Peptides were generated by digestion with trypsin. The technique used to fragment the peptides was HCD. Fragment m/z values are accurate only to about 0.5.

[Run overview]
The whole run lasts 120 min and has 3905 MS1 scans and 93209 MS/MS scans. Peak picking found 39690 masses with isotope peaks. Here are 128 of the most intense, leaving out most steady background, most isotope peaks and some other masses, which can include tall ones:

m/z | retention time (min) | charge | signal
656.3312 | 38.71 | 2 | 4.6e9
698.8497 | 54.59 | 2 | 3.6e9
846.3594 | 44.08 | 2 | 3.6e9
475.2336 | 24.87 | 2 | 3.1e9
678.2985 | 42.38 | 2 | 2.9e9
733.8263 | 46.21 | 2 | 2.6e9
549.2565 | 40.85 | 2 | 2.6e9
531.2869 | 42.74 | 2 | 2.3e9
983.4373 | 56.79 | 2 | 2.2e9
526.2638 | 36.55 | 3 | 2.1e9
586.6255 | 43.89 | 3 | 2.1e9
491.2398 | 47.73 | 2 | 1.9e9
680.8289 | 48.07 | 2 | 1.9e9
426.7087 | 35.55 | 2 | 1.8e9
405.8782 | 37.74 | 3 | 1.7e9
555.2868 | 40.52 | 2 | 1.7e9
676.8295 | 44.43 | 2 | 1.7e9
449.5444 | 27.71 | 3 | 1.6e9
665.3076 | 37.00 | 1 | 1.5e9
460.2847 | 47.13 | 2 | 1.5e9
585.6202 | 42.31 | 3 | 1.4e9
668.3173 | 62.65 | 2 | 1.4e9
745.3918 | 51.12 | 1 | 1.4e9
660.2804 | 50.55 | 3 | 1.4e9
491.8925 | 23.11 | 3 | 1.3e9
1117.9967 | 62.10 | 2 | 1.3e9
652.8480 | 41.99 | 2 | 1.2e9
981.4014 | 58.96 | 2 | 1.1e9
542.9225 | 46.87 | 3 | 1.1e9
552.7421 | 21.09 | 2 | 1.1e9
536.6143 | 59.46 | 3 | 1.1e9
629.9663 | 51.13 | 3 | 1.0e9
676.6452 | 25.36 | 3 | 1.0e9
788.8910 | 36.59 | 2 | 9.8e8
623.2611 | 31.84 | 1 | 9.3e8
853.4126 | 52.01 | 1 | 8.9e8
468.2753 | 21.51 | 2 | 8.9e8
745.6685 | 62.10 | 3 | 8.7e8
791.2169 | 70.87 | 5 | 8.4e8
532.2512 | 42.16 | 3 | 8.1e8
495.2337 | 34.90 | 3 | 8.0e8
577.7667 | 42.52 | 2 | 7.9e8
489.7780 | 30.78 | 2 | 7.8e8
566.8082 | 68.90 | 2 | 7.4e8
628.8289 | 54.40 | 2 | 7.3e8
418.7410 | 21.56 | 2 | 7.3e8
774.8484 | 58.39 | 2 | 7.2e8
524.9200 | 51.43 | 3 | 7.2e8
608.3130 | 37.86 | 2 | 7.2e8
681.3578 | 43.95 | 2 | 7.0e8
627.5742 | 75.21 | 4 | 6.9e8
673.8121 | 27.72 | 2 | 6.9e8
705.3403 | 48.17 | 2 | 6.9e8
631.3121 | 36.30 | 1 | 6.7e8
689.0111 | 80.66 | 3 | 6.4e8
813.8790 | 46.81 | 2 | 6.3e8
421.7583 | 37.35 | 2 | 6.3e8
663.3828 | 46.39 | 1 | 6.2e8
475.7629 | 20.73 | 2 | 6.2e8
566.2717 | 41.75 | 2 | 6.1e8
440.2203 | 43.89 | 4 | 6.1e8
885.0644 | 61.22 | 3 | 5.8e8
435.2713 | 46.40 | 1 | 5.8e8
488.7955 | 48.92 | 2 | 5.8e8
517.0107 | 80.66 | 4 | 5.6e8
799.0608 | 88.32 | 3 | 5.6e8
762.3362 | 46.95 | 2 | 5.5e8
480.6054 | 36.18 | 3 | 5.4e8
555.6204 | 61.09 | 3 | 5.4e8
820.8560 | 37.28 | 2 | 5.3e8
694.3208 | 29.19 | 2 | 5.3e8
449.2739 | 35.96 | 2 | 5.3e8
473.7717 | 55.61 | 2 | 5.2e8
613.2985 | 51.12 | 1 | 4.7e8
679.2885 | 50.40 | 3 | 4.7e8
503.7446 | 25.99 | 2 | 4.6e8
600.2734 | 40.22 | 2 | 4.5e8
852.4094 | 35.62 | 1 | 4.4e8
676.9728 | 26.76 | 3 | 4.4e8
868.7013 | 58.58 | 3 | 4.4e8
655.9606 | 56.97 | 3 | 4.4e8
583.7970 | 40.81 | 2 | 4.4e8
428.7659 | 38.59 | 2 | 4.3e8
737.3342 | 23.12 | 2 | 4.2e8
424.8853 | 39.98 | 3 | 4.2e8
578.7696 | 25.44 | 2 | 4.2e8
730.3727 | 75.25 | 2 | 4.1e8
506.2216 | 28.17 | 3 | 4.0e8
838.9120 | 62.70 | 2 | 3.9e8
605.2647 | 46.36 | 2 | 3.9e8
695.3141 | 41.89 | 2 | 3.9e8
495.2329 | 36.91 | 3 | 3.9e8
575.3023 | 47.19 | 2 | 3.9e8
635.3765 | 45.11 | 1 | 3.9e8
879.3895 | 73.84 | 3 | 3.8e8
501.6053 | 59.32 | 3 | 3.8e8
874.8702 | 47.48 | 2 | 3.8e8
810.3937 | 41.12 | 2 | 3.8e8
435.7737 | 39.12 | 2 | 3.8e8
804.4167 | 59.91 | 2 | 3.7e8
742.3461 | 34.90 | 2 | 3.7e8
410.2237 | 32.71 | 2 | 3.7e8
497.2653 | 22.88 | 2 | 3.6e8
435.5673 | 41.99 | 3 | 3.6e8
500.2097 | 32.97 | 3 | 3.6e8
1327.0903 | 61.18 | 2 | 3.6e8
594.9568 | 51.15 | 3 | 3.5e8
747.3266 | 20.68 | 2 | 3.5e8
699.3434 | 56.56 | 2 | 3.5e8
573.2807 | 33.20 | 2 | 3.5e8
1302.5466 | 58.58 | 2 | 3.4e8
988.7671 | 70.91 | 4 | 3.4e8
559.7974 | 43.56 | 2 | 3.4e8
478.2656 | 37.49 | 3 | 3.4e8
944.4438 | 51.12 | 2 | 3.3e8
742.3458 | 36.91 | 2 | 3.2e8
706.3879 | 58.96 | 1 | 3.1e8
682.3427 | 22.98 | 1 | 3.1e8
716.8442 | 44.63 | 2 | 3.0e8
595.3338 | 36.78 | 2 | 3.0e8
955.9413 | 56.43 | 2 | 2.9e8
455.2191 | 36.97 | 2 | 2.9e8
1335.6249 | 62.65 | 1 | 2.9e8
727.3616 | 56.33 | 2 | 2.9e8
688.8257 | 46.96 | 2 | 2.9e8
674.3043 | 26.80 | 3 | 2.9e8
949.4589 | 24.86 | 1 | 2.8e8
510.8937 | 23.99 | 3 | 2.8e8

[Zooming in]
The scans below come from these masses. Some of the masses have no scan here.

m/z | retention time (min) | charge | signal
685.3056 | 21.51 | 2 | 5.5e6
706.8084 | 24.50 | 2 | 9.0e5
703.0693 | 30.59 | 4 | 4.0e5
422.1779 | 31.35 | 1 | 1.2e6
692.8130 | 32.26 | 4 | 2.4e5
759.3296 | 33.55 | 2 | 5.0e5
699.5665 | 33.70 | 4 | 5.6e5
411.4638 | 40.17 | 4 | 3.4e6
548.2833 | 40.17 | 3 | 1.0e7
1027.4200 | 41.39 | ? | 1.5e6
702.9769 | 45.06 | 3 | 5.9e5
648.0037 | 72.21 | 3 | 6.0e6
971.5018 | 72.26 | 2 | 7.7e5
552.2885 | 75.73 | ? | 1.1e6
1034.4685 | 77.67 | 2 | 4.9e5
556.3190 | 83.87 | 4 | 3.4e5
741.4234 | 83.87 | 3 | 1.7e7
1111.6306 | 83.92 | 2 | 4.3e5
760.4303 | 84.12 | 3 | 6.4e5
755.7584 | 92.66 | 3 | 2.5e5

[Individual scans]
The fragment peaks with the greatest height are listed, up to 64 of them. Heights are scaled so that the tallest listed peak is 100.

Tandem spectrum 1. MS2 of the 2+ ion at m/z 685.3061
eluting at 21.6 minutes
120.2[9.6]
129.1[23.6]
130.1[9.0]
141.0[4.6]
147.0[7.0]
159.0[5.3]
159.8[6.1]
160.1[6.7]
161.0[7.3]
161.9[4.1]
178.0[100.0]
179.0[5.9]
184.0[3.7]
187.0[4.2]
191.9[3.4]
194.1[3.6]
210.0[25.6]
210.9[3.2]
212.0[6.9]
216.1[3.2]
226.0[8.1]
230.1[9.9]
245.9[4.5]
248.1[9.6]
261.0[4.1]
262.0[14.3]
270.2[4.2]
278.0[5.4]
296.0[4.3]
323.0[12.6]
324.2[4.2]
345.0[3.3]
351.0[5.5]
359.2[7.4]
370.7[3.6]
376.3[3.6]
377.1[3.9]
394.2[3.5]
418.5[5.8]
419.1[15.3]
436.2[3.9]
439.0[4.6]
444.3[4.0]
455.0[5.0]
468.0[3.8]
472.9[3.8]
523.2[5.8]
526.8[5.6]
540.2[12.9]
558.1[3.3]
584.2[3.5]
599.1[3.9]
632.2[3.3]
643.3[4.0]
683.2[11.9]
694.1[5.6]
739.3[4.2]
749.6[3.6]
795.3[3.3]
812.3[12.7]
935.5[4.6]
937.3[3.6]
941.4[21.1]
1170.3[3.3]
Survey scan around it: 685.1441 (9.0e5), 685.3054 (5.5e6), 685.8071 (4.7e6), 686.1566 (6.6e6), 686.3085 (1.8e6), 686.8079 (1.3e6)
Assignments: 120.2 is F immonium, 129.1 is y1-H2O, 147.0 is y1, 159.0 is a2, 187.0 is b2, 230.1 is y2-H2O, 248.1 is y2, 376.3 is y3, 523.2 is y4, 540.2 is b5-H2O, 558.1 is b5, 683.2 is y5, 795.3 is y6-NH3, 812.3 is y6, 941.4 is y7
Ranked matches: {"ADNKEEC[+57.0215]FQTK": "99%"}

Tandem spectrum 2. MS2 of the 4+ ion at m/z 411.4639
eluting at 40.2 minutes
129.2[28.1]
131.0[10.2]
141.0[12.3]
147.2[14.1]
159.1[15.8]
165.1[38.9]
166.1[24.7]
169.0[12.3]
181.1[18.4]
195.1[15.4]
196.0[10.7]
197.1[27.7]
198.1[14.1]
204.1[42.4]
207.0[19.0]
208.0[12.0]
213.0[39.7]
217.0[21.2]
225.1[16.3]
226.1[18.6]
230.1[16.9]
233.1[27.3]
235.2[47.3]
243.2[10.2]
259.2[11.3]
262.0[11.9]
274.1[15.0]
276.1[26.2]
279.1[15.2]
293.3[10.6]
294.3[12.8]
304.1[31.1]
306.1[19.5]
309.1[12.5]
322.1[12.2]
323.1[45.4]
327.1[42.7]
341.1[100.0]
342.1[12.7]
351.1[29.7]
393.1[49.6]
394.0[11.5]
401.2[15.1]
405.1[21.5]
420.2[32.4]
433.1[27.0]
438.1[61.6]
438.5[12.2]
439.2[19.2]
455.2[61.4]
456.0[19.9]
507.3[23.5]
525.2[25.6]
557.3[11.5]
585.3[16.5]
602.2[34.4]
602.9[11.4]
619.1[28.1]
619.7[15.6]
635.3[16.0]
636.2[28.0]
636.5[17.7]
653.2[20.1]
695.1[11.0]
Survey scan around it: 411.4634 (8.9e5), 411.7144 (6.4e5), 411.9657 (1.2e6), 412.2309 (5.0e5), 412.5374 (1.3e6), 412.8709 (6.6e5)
Assignments: 147.2 is y1, 204.1 is y2, 226.1 is b2, 323.1 is y3-H2O or b3-H2O, 327.1 is y6++, 341.1 is y3 or b3, 420.2 is y4-H2O, 438.1 is y4, 455.2 is b4, 456.0 is b4 iso1, 525.2 is y5, 602.2 is b5, 653.2 is y6
Ranked matches: {"KPDNFQLFQSPHGK": "99%"}

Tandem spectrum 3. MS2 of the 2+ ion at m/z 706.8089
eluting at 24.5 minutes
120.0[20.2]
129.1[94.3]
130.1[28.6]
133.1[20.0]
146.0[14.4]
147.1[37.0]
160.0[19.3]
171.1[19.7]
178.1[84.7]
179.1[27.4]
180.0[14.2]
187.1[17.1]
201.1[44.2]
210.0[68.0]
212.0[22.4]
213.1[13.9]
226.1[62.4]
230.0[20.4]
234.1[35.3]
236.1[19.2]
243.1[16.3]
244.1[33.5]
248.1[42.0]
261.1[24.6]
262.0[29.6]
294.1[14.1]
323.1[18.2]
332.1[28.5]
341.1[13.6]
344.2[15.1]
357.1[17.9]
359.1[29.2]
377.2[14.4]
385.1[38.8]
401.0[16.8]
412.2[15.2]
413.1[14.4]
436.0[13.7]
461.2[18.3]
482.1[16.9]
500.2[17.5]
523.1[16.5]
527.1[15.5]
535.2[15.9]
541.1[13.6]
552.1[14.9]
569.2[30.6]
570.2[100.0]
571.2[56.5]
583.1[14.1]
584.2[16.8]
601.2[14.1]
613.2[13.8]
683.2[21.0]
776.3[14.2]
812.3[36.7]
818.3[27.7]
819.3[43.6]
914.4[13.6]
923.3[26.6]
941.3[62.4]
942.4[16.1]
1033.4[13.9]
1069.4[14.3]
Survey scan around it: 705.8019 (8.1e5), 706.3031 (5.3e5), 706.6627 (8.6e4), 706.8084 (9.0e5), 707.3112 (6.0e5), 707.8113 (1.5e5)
Relative to scan 1, the neutral mass is about 43.01 Da heavier. Shared peaks include that scan's y1, y2, y4, y5, y6 and y7. Moved by the same mass: that scan's b2 to 230.0, b5 to 601.2.
Assignments: 120.0 is F immonium, 129.1 is y1-H2O, 147.1 is y1, 212.0 is b2-H2O, 230.0 is b2, 248.1 is y2, 344.2 is b3, 359.1 is y3-NH3, 523.1 is y4, 535.2 is y8++, 584.2 is b5-NH3, 601.2 is b5, 683.2 is y5, 812.3 is y6, 923.3 is y7-H2O, 941.3 is y7, 942.4 is y7 iso1, 1069.4 is y8
Ranked matches: {"[+43.0058]-ADNKEEC[+57.0215]FQTK": "75%"}

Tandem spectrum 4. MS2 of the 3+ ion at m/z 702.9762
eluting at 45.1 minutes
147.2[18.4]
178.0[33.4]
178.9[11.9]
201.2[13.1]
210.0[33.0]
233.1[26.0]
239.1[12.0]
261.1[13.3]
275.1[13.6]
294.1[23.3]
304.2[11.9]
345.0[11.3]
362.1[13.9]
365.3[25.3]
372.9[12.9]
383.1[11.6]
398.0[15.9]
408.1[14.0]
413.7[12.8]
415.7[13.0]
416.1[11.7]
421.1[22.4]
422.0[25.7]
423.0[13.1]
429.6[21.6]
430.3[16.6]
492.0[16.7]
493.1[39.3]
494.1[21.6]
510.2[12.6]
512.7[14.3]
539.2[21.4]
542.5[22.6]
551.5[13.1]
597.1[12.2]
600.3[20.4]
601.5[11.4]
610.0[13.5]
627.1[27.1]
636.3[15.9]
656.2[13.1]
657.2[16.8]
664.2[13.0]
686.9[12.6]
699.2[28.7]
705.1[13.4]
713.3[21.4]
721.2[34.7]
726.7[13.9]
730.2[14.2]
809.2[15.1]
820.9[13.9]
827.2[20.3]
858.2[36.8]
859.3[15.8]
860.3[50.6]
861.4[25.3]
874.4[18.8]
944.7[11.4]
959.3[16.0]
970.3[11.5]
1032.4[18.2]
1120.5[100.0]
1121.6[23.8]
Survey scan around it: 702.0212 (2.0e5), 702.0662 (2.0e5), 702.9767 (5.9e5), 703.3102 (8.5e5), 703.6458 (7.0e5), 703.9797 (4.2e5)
Assignments: 294.1 is y2, 304.2 is b5++, 365.3 is y3, 422.0 is y4, 429.6 is b7++, 493.1 is y5, 512.7 is y9++, 656.2 is y6, 713.3 is y7, 721.2 is b6, 726.7 is b12++, 858.2 is b7, 859.3 is b7 iso1, 860.3 is y8, 861.4 is y8 iso1, 874.4 is y15++, 959.3 is a8, 970.3 is b8-NH3, 1120.5 is y10, 1121.6 is y10 iso1
Ranked matches: {"KC[+57.0215]AC[+57.0215]SNHEPYFGYAGAFK": "99%"}

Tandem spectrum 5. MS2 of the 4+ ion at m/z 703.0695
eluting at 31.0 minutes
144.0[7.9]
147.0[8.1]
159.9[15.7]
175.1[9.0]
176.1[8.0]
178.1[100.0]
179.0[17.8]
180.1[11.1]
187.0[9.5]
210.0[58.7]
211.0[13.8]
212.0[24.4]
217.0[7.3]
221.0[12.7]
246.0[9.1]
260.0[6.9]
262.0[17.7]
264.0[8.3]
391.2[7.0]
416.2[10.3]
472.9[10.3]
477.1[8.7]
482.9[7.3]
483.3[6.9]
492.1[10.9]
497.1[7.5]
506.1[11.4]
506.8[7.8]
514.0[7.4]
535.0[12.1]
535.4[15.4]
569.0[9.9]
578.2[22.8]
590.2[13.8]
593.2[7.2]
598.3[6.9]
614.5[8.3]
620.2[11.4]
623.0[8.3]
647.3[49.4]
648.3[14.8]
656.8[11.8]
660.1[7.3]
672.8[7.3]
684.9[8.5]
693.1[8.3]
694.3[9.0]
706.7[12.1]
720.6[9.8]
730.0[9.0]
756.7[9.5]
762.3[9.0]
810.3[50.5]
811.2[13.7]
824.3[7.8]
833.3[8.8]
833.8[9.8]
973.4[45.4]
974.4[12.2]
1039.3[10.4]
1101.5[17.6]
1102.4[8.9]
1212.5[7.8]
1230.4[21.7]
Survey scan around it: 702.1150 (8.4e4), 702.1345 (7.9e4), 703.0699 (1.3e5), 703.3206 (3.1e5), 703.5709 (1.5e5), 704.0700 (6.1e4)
Assignments: nothing assigned
Ranked matches: no reliable match

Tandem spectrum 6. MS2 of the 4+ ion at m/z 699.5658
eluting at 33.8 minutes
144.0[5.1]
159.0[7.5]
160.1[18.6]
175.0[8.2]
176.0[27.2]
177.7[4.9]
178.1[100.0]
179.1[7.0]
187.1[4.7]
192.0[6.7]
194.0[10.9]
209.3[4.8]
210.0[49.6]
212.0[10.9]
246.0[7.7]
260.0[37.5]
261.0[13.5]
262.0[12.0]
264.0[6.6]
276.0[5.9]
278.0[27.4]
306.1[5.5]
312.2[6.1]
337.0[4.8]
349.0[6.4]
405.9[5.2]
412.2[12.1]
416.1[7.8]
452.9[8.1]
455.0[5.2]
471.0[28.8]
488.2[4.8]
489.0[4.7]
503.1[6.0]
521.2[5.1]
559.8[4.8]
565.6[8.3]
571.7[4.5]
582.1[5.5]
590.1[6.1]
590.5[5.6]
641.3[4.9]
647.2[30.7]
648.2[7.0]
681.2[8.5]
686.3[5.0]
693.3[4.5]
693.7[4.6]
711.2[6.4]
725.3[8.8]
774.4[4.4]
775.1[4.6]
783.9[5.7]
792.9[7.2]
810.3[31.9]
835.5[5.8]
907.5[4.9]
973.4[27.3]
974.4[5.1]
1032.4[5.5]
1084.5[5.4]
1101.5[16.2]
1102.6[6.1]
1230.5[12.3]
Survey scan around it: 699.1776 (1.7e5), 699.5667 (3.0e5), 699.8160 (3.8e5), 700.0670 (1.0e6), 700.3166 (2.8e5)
Assignments: nothing assigned
Ranked matches: no confident match

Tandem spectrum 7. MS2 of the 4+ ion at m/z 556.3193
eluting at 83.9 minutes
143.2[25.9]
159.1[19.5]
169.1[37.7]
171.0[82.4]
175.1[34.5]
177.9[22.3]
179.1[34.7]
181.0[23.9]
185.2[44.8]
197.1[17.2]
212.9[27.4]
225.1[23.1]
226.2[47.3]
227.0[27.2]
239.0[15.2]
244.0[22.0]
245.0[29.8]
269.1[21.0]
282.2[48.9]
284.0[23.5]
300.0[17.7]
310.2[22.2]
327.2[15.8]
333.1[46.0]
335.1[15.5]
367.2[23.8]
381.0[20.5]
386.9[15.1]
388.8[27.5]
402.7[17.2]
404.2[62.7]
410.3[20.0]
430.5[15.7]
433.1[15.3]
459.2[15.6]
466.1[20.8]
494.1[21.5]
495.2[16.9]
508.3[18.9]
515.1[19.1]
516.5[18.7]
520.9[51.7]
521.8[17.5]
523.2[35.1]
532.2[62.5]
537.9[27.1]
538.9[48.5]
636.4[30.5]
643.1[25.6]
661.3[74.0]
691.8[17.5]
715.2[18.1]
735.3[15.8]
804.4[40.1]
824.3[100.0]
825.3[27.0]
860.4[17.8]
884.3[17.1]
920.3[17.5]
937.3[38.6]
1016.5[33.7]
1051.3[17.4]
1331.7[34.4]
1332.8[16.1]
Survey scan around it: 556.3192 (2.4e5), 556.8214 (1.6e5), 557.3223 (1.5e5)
Assignments: 171.0 is b2, 175.1 is y1, 244.0 is y2-H2O, 245.0 is y2-NH3, 333.1 is y3, 367.2 is b4, 404.2 is y4, 532.2 is y5, 661.3 is y6, 824.3 is y7, 825.3 is y7 iso1, 937.3 is y8, 1331.7 is y12, 1332.8 is y12 iso1
Ranked matches: {"AVVPDPALKPLALLYEQAASR": "99%"}

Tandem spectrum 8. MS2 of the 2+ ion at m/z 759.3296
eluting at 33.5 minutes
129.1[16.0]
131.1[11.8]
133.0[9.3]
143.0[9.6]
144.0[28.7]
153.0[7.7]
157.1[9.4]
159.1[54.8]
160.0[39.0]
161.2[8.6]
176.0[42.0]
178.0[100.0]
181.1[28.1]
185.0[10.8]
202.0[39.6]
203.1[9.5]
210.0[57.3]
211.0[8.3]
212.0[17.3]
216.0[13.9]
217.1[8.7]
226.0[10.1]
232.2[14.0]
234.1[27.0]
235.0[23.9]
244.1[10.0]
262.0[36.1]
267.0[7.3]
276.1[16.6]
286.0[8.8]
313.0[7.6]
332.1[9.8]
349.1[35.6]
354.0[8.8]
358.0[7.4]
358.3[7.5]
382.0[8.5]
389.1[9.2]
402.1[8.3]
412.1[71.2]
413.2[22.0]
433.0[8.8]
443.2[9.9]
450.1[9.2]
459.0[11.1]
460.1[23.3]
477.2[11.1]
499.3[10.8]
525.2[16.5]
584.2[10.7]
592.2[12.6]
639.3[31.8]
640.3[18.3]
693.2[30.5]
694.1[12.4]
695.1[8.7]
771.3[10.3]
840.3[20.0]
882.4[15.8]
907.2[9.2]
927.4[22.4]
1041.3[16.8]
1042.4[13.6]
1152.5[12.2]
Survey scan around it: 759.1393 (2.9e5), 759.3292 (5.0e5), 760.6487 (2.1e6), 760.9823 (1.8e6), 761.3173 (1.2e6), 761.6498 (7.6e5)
Assignments: 129.1 is y1-H2O, 185.0 is b2-NH3, 202.0 is b2, 234.1 is y2, 332.1 is y3-NH3 or b3-NH3, 349.1 is y3 or b3, 460.1 is b4-NH3 or y4-NH3, 477.2 is b4 or y4, 592.2 is y5, 693.2 is y6, 694.1 is y6 iso1, 840.3 is y7, 927.4 is y8, 1041.3 is b9 or y9, 1152.5 is y10-NH3 or b10-NH3
Ranked matches: {"SNFQNSFTDQDSK": "99%"}

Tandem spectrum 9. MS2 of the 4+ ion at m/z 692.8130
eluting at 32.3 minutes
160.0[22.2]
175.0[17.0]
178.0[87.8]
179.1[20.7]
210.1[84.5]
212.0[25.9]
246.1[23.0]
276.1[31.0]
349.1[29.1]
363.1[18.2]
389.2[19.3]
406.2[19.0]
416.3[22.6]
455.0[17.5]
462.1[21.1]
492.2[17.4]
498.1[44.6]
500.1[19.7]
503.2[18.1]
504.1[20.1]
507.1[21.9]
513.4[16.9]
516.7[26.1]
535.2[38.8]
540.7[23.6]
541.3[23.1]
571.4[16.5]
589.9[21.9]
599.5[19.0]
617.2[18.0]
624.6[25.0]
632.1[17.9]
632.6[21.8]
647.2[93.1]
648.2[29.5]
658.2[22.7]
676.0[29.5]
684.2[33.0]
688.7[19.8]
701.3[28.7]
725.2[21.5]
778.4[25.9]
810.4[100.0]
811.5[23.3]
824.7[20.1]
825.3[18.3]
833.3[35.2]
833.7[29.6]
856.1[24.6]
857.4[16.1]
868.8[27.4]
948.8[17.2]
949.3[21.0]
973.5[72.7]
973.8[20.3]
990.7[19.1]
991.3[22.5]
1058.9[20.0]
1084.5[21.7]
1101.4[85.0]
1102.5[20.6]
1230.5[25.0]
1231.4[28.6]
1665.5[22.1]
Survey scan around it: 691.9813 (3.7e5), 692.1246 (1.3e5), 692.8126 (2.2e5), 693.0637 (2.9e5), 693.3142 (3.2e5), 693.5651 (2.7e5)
Assignments: 175.0 is y1, 363.1 is b7++, 416.3 is y4, 503.2 is y5, 516.7 is b9++, 599.5 is b16+++, 647.2 is y7, 648.2 is y7 iso1, 658.2 is b12++, 684.2 is y12++, 701.3 is b13++, 725.2 is b7, 810.4 is y8, 811.5 is y8 iso1, 833.3 is y15++, 868.8 is y16++, 949.3 is y17++, 973.5 is y9, 1084.5 is y10-NH3, 1101.4 is y10, 1102.5 is y10 iso1, 1230.5 is y11
Ranked matches: {"GSFKPAHM[+15.9949]C[+57.0215]APNSHEQYYGSSGALR": "99%"}

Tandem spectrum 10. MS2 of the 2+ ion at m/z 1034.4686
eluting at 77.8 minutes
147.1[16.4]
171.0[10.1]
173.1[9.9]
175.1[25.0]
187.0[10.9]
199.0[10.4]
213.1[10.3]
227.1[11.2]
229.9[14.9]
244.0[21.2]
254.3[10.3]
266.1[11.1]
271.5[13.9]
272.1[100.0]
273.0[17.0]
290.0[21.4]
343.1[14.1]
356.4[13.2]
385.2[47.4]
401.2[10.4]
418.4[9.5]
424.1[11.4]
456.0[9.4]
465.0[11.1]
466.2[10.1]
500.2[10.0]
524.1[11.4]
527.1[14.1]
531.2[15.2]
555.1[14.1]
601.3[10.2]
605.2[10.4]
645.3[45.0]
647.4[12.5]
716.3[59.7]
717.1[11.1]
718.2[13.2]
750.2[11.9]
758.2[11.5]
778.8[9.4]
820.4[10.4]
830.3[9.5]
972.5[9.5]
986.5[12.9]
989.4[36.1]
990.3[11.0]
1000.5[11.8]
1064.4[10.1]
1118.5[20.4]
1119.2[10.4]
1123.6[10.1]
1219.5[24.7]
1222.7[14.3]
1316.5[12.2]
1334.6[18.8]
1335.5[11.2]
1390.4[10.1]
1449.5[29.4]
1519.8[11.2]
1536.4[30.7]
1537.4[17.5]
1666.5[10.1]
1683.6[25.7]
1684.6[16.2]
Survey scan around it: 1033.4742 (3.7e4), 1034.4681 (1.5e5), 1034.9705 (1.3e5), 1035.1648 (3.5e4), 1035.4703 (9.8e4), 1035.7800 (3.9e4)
Assignments: 175.1 is y1, 244.0 is a2, 272.1 is b2, 290.0 is y2, 385.2 is b3, 401.2 is y3-NH3, 531.2 is y4, 601.3 is b5-H2O, 645.3 is y5, 716.3 is y6, 989.4 is y8, 990.3 is y8 iso1, 1118.5 is y9, 1219.5 is y10, 1316.5 is y11-H2O, 1334.6 is y11, 1335.5 is y11 iso1, 1449.5 is y12, 1536.4 is y13, 1537.4 is y13 iso1, 1683.6 is y14, 1684.6 is y14 iso1
Ranked matches: {"[+43.0058]-DLLFSDDTEC[+57.0215]LANLQDR": "80%"}

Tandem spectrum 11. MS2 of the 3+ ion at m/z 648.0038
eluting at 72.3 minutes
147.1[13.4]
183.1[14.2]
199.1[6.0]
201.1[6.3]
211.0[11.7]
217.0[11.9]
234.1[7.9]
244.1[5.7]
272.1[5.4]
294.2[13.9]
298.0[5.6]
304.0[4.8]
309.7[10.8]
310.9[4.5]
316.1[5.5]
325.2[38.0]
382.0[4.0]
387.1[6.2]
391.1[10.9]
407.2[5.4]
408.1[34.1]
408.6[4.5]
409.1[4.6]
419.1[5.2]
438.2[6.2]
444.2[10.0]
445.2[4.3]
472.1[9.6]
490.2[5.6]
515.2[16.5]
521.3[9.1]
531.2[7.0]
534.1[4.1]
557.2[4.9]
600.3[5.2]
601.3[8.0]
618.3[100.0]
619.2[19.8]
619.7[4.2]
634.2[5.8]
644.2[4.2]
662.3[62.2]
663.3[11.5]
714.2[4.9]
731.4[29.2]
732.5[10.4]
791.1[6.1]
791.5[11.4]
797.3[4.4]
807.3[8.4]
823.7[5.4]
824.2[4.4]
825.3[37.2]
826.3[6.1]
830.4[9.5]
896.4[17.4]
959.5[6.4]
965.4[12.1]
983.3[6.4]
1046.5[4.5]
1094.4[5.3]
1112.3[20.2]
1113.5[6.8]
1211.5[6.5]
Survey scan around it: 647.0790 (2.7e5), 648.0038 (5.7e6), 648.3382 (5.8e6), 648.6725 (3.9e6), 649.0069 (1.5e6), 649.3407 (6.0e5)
Assignments: 147.1 is y1, 244.1 is b2, 294.2 is y2, 298.0 is b3-NH3, 309.7 is y5++, 391.1 is y3-NH3, 408.1 is y3, 444.2 is b4, 515.2 is b5, 521.3 is y4, 600.3 is y5-H2O, 601.3 is y5-NH3, 618.3 is y5, 619.2 is y5 iso1, 644.2 is b6-H2O, 662.3 is b6, 663.3 is b6 iso1, 731.4 is y6, 732.5 is y6 iso1, 797.3 is a7, 807.3 is b7-H2O, 825.3 is b7, 826.3 is b7 iso1, 830.4 is y7, 896.4 is b8, 959.5 is y8, 965.4 is b9-H2O, 983.3 is b9, 1046.5 is y9, 1094.4 is b10-H2O, 1112.3 is b10, 1113.5 is b10 iso1, 1211.5 is b11
Ranked matches: {"KDAEAFYASEVLPINFK": "99%"}

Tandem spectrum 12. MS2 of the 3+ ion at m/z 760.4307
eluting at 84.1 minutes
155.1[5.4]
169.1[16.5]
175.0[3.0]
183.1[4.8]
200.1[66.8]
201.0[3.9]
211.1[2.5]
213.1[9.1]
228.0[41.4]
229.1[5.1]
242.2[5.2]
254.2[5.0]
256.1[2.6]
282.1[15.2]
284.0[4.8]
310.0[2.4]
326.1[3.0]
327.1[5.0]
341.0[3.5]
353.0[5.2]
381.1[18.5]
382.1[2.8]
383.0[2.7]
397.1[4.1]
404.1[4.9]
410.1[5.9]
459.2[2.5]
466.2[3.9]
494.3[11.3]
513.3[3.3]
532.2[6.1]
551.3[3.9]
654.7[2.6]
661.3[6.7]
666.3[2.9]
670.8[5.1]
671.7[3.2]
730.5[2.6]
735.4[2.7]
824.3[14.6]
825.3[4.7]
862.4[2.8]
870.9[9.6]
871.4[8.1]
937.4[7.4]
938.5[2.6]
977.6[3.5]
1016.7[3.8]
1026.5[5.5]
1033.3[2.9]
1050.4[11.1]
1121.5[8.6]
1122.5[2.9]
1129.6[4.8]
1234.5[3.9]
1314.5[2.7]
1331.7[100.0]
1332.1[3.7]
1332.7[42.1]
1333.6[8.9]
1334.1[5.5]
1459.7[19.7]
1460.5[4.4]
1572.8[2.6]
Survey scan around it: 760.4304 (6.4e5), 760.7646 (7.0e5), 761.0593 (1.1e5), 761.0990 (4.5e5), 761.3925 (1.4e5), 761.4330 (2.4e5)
Against scan 7, this peptide measures about 57.02 Da heavier. The peaks in common include scan 7's y1, y4, y5, y6, y7, y8 and y12. Shifted by that mass: that scan's b2 to 228.0.
Assignments: 175.0 is y1, 200.1 is a2, 213.1 is b4++, 228.0 is b2, 327.1 is b3, 404.1 is y4, 532.2 is y5, 661.3 is y6, 666.3 is y12++, 730.5 is y13++, 824.3 is y7, 825.3 is y7 iso1, 870.9 is y16++, 937.4 is y8, 1026.5 is y19++, 1050.4 is y9, 1121.5 is y10, 1122.5 is y10 iso1, 1234.5 is y11, 1331.7 is y12, 1459.7 is y13, 1572.8 is y14
Ranked matches: {"[+57.0215]-AVVPDPALKPLALLYEQAASR": "70%"}

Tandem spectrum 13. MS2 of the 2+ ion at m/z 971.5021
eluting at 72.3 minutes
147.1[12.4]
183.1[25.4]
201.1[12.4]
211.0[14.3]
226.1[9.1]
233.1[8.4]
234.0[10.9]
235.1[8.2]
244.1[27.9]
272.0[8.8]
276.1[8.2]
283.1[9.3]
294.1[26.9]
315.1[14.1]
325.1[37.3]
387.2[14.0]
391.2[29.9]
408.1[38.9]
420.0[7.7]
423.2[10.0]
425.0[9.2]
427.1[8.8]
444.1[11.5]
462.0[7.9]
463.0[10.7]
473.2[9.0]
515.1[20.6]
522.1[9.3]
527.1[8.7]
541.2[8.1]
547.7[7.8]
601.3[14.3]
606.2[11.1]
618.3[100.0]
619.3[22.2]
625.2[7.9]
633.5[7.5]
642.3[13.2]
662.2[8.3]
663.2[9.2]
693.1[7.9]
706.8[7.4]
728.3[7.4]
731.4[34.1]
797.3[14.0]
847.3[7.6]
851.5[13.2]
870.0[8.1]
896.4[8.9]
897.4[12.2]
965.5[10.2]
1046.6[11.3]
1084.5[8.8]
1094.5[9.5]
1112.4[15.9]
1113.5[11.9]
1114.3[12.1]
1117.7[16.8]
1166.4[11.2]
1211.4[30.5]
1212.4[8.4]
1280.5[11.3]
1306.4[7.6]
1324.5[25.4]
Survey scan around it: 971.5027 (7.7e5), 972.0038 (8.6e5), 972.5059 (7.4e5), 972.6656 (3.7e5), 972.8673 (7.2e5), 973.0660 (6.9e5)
The same neutral mass as scan 11, in a different charge state and at about the same time. Shared peaks include scan 11's b10, b11, y1, y2, y3, y5, y6 and y9.
Assignments: 147.1 is y1, 226.1 is b2-H2O, 244.1 is b2, 276.1 is y2-H2O, 294.1 is y2, 315.1 is b3, 391.2 is y3-NH3, 408.1 is y3, 427.1 is b4-NH3, 444.1 is b4, 515.1 is b5, 547.7 is b10-H2O++, 601.3 is y5-NH3, 606.2 is b11++, 618.3 is y5, 619.3 is y5 iso1, 662.2 is b6, 731.4 is y6, 797.3 is a7, 896.4 is b8, 965.5 is b9-H2O, 1046.6 is y9, 1094.5 is b10-H2O, 1112.4 is b10, 1113.5 is b10 iso1, 1117.7 is y10, 1211.4 is b11, 1212.4 is b11 iso1, 1280.5 is y11, 1306.4 is b12-H2O, 1324.5 is b12
Ranked matches: {"KDAEAFYASEVLPINFK": "99%"}

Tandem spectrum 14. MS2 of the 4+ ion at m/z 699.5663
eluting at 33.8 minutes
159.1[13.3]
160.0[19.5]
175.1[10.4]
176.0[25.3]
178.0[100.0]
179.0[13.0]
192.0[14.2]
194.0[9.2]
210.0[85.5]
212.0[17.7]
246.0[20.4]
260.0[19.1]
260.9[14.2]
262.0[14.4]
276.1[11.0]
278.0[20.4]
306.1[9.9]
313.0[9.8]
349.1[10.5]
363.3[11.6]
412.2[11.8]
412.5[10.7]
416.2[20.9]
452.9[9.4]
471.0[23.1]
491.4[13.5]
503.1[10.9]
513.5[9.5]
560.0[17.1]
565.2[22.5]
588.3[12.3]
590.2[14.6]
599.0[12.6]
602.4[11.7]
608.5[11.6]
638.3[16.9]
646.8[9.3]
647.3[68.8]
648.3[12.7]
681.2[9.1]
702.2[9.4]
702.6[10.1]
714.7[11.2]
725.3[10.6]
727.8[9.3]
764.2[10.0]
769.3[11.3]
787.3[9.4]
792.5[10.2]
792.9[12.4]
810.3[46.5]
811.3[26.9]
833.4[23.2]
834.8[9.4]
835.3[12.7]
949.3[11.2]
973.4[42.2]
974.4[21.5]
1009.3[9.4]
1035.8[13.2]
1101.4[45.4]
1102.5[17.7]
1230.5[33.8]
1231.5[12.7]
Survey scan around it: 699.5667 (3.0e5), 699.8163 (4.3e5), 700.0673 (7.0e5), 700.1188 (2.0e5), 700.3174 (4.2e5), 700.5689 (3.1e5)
Assignments: nothing assigned
Ranked matches: unidentified

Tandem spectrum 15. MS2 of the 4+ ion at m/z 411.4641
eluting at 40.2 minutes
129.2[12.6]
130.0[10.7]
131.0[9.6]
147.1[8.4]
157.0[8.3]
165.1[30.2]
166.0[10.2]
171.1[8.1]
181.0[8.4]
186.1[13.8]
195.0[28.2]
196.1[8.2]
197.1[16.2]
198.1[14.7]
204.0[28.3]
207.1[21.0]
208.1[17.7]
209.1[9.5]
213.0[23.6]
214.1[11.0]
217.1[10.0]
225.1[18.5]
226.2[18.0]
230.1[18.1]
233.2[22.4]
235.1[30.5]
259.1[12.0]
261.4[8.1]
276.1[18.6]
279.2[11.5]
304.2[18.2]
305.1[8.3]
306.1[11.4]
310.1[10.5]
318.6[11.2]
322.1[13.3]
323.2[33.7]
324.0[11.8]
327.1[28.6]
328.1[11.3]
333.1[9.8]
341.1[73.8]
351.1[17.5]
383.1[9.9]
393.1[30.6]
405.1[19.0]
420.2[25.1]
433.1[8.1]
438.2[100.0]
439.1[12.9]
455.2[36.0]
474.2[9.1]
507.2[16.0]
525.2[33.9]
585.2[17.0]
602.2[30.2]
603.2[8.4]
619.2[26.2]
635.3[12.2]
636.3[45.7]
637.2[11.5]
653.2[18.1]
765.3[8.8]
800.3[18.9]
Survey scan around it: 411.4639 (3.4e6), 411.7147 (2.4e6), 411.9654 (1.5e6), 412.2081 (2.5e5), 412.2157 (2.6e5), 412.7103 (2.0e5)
Same precursor as scan 2 and at about the same time. Recurring here: that scan's b4, b5, y1, y2, y4, y5 and y6.
Assignments: 147.1 is y1, 171.1 is b3++ or y3++, 186.1 is y2-H2O, 204.0 is y2, 323.2 is y3-H2O or b3-H2O, 341.1 is y3 or b3, 438.2 is y4, 439.1 is y4 iso1, 455.2 is b4, 507.2 is y5-H2O, 525.2 is y5, 585.2 is b5-NH3, 602.2 is b5, 636.3 is y6-NH3, 637.2 is y6-NH3 iso1, 653.2 is y6, 800.3 is y7
Ranked matches: {"KPDNFQLFQSPHGK": "99%"}

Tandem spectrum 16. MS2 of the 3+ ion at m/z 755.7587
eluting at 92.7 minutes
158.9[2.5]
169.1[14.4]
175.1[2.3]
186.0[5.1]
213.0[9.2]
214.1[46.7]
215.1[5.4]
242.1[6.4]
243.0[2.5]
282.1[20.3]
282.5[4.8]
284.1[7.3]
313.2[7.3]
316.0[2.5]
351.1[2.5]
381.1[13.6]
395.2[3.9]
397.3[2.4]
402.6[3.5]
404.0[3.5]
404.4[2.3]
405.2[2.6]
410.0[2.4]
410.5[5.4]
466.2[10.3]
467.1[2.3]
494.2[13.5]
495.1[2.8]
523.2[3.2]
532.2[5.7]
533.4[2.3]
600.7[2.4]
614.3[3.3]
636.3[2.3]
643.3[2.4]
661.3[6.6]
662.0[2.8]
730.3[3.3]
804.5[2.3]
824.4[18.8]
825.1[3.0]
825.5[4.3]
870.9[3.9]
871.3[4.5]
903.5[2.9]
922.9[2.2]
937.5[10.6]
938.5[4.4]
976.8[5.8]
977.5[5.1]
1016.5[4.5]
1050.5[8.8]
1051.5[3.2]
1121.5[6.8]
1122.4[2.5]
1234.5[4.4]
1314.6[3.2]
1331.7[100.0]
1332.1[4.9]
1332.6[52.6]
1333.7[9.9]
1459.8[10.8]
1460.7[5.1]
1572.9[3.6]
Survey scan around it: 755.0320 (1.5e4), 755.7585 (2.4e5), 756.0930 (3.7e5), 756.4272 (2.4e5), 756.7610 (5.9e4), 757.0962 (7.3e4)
Against scan 7, this peptide measures about 43.01 Da heavier. The peaks in common include that scan's y1, y5, y6, y7, y8 and y12. Moved by the same mass: that scan's b2 to 214.1.
Assignments: 175.1 is y1, 186.0 is a2, 214.1 is b2, 313.2 is b3, 532.2 is y5, 533.4 is y5 iso1, 643.3 is y6-H2O, 661.3 is y6, 730.3 is y13++, 824.4 is y7, 937.5 is y8, 938.5 is y8 iso1, 1050.5 is y9, 1051.5 is y9 iso1, 1121.5 is y10, 1122.4 is y10 iso1, 1234.5 is y11, 1314.6 is y12-NH3, 1331.7 is y12, 1459.8 is y13, 1460.7 is y13 iso1, 1572.9 is y14
Ranked matches: {"[+43.0058]-AVVPDPALKPLALLYEQAASR": "90%"}

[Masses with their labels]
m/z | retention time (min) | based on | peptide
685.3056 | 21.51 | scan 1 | ADNKEEC[+57.0215]FQTK
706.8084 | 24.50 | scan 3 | [+43.0058]-ADNKEEC[+57.0215]FQTK (uncertain)
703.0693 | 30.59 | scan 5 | unassigned
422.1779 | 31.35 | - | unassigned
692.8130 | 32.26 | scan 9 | GSFKPAHM[+15.9949]C[+57.0215]APNSHEQYYGSSGALR
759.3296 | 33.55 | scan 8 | SNFQNSFTDQDSK
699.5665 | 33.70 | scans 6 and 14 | unassigned
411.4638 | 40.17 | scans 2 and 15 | KPDNFQLFQSPHGK
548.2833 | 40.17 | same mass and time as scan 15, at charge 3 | KPDNFQLFQSPHGK
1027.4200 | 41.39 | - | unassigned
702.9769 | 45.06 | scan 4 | KC[+57.0215]AC[+57.0215]SNHEPYFGYAGAFK
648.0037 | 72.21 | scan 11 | KDAEAFYASEVLPINFK
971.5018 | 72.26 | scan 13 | KDAEAFYASEVLPINFK
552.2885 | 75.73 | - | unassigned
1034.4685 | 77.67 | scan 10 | [+43.0058]-DLLFSDDTEC[+57.0215]LANLQDR (uncertain)
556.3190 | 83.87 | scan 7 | AVVPDPALKPLALLYEQAASR
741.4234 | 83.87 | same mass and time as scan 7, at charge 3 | AVVPDPALKPLALLYEQAASR
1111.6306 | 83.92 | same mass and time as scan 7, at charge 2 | AVVPDPALKPLALLYEQAASR
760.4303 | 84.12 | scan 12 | [+57.0215]-AVVPDPALKPLALLYEQAASR (uncertain)
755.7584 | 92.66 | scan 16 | [+43.0058]-AVVPDPALKPLALLYEQAASR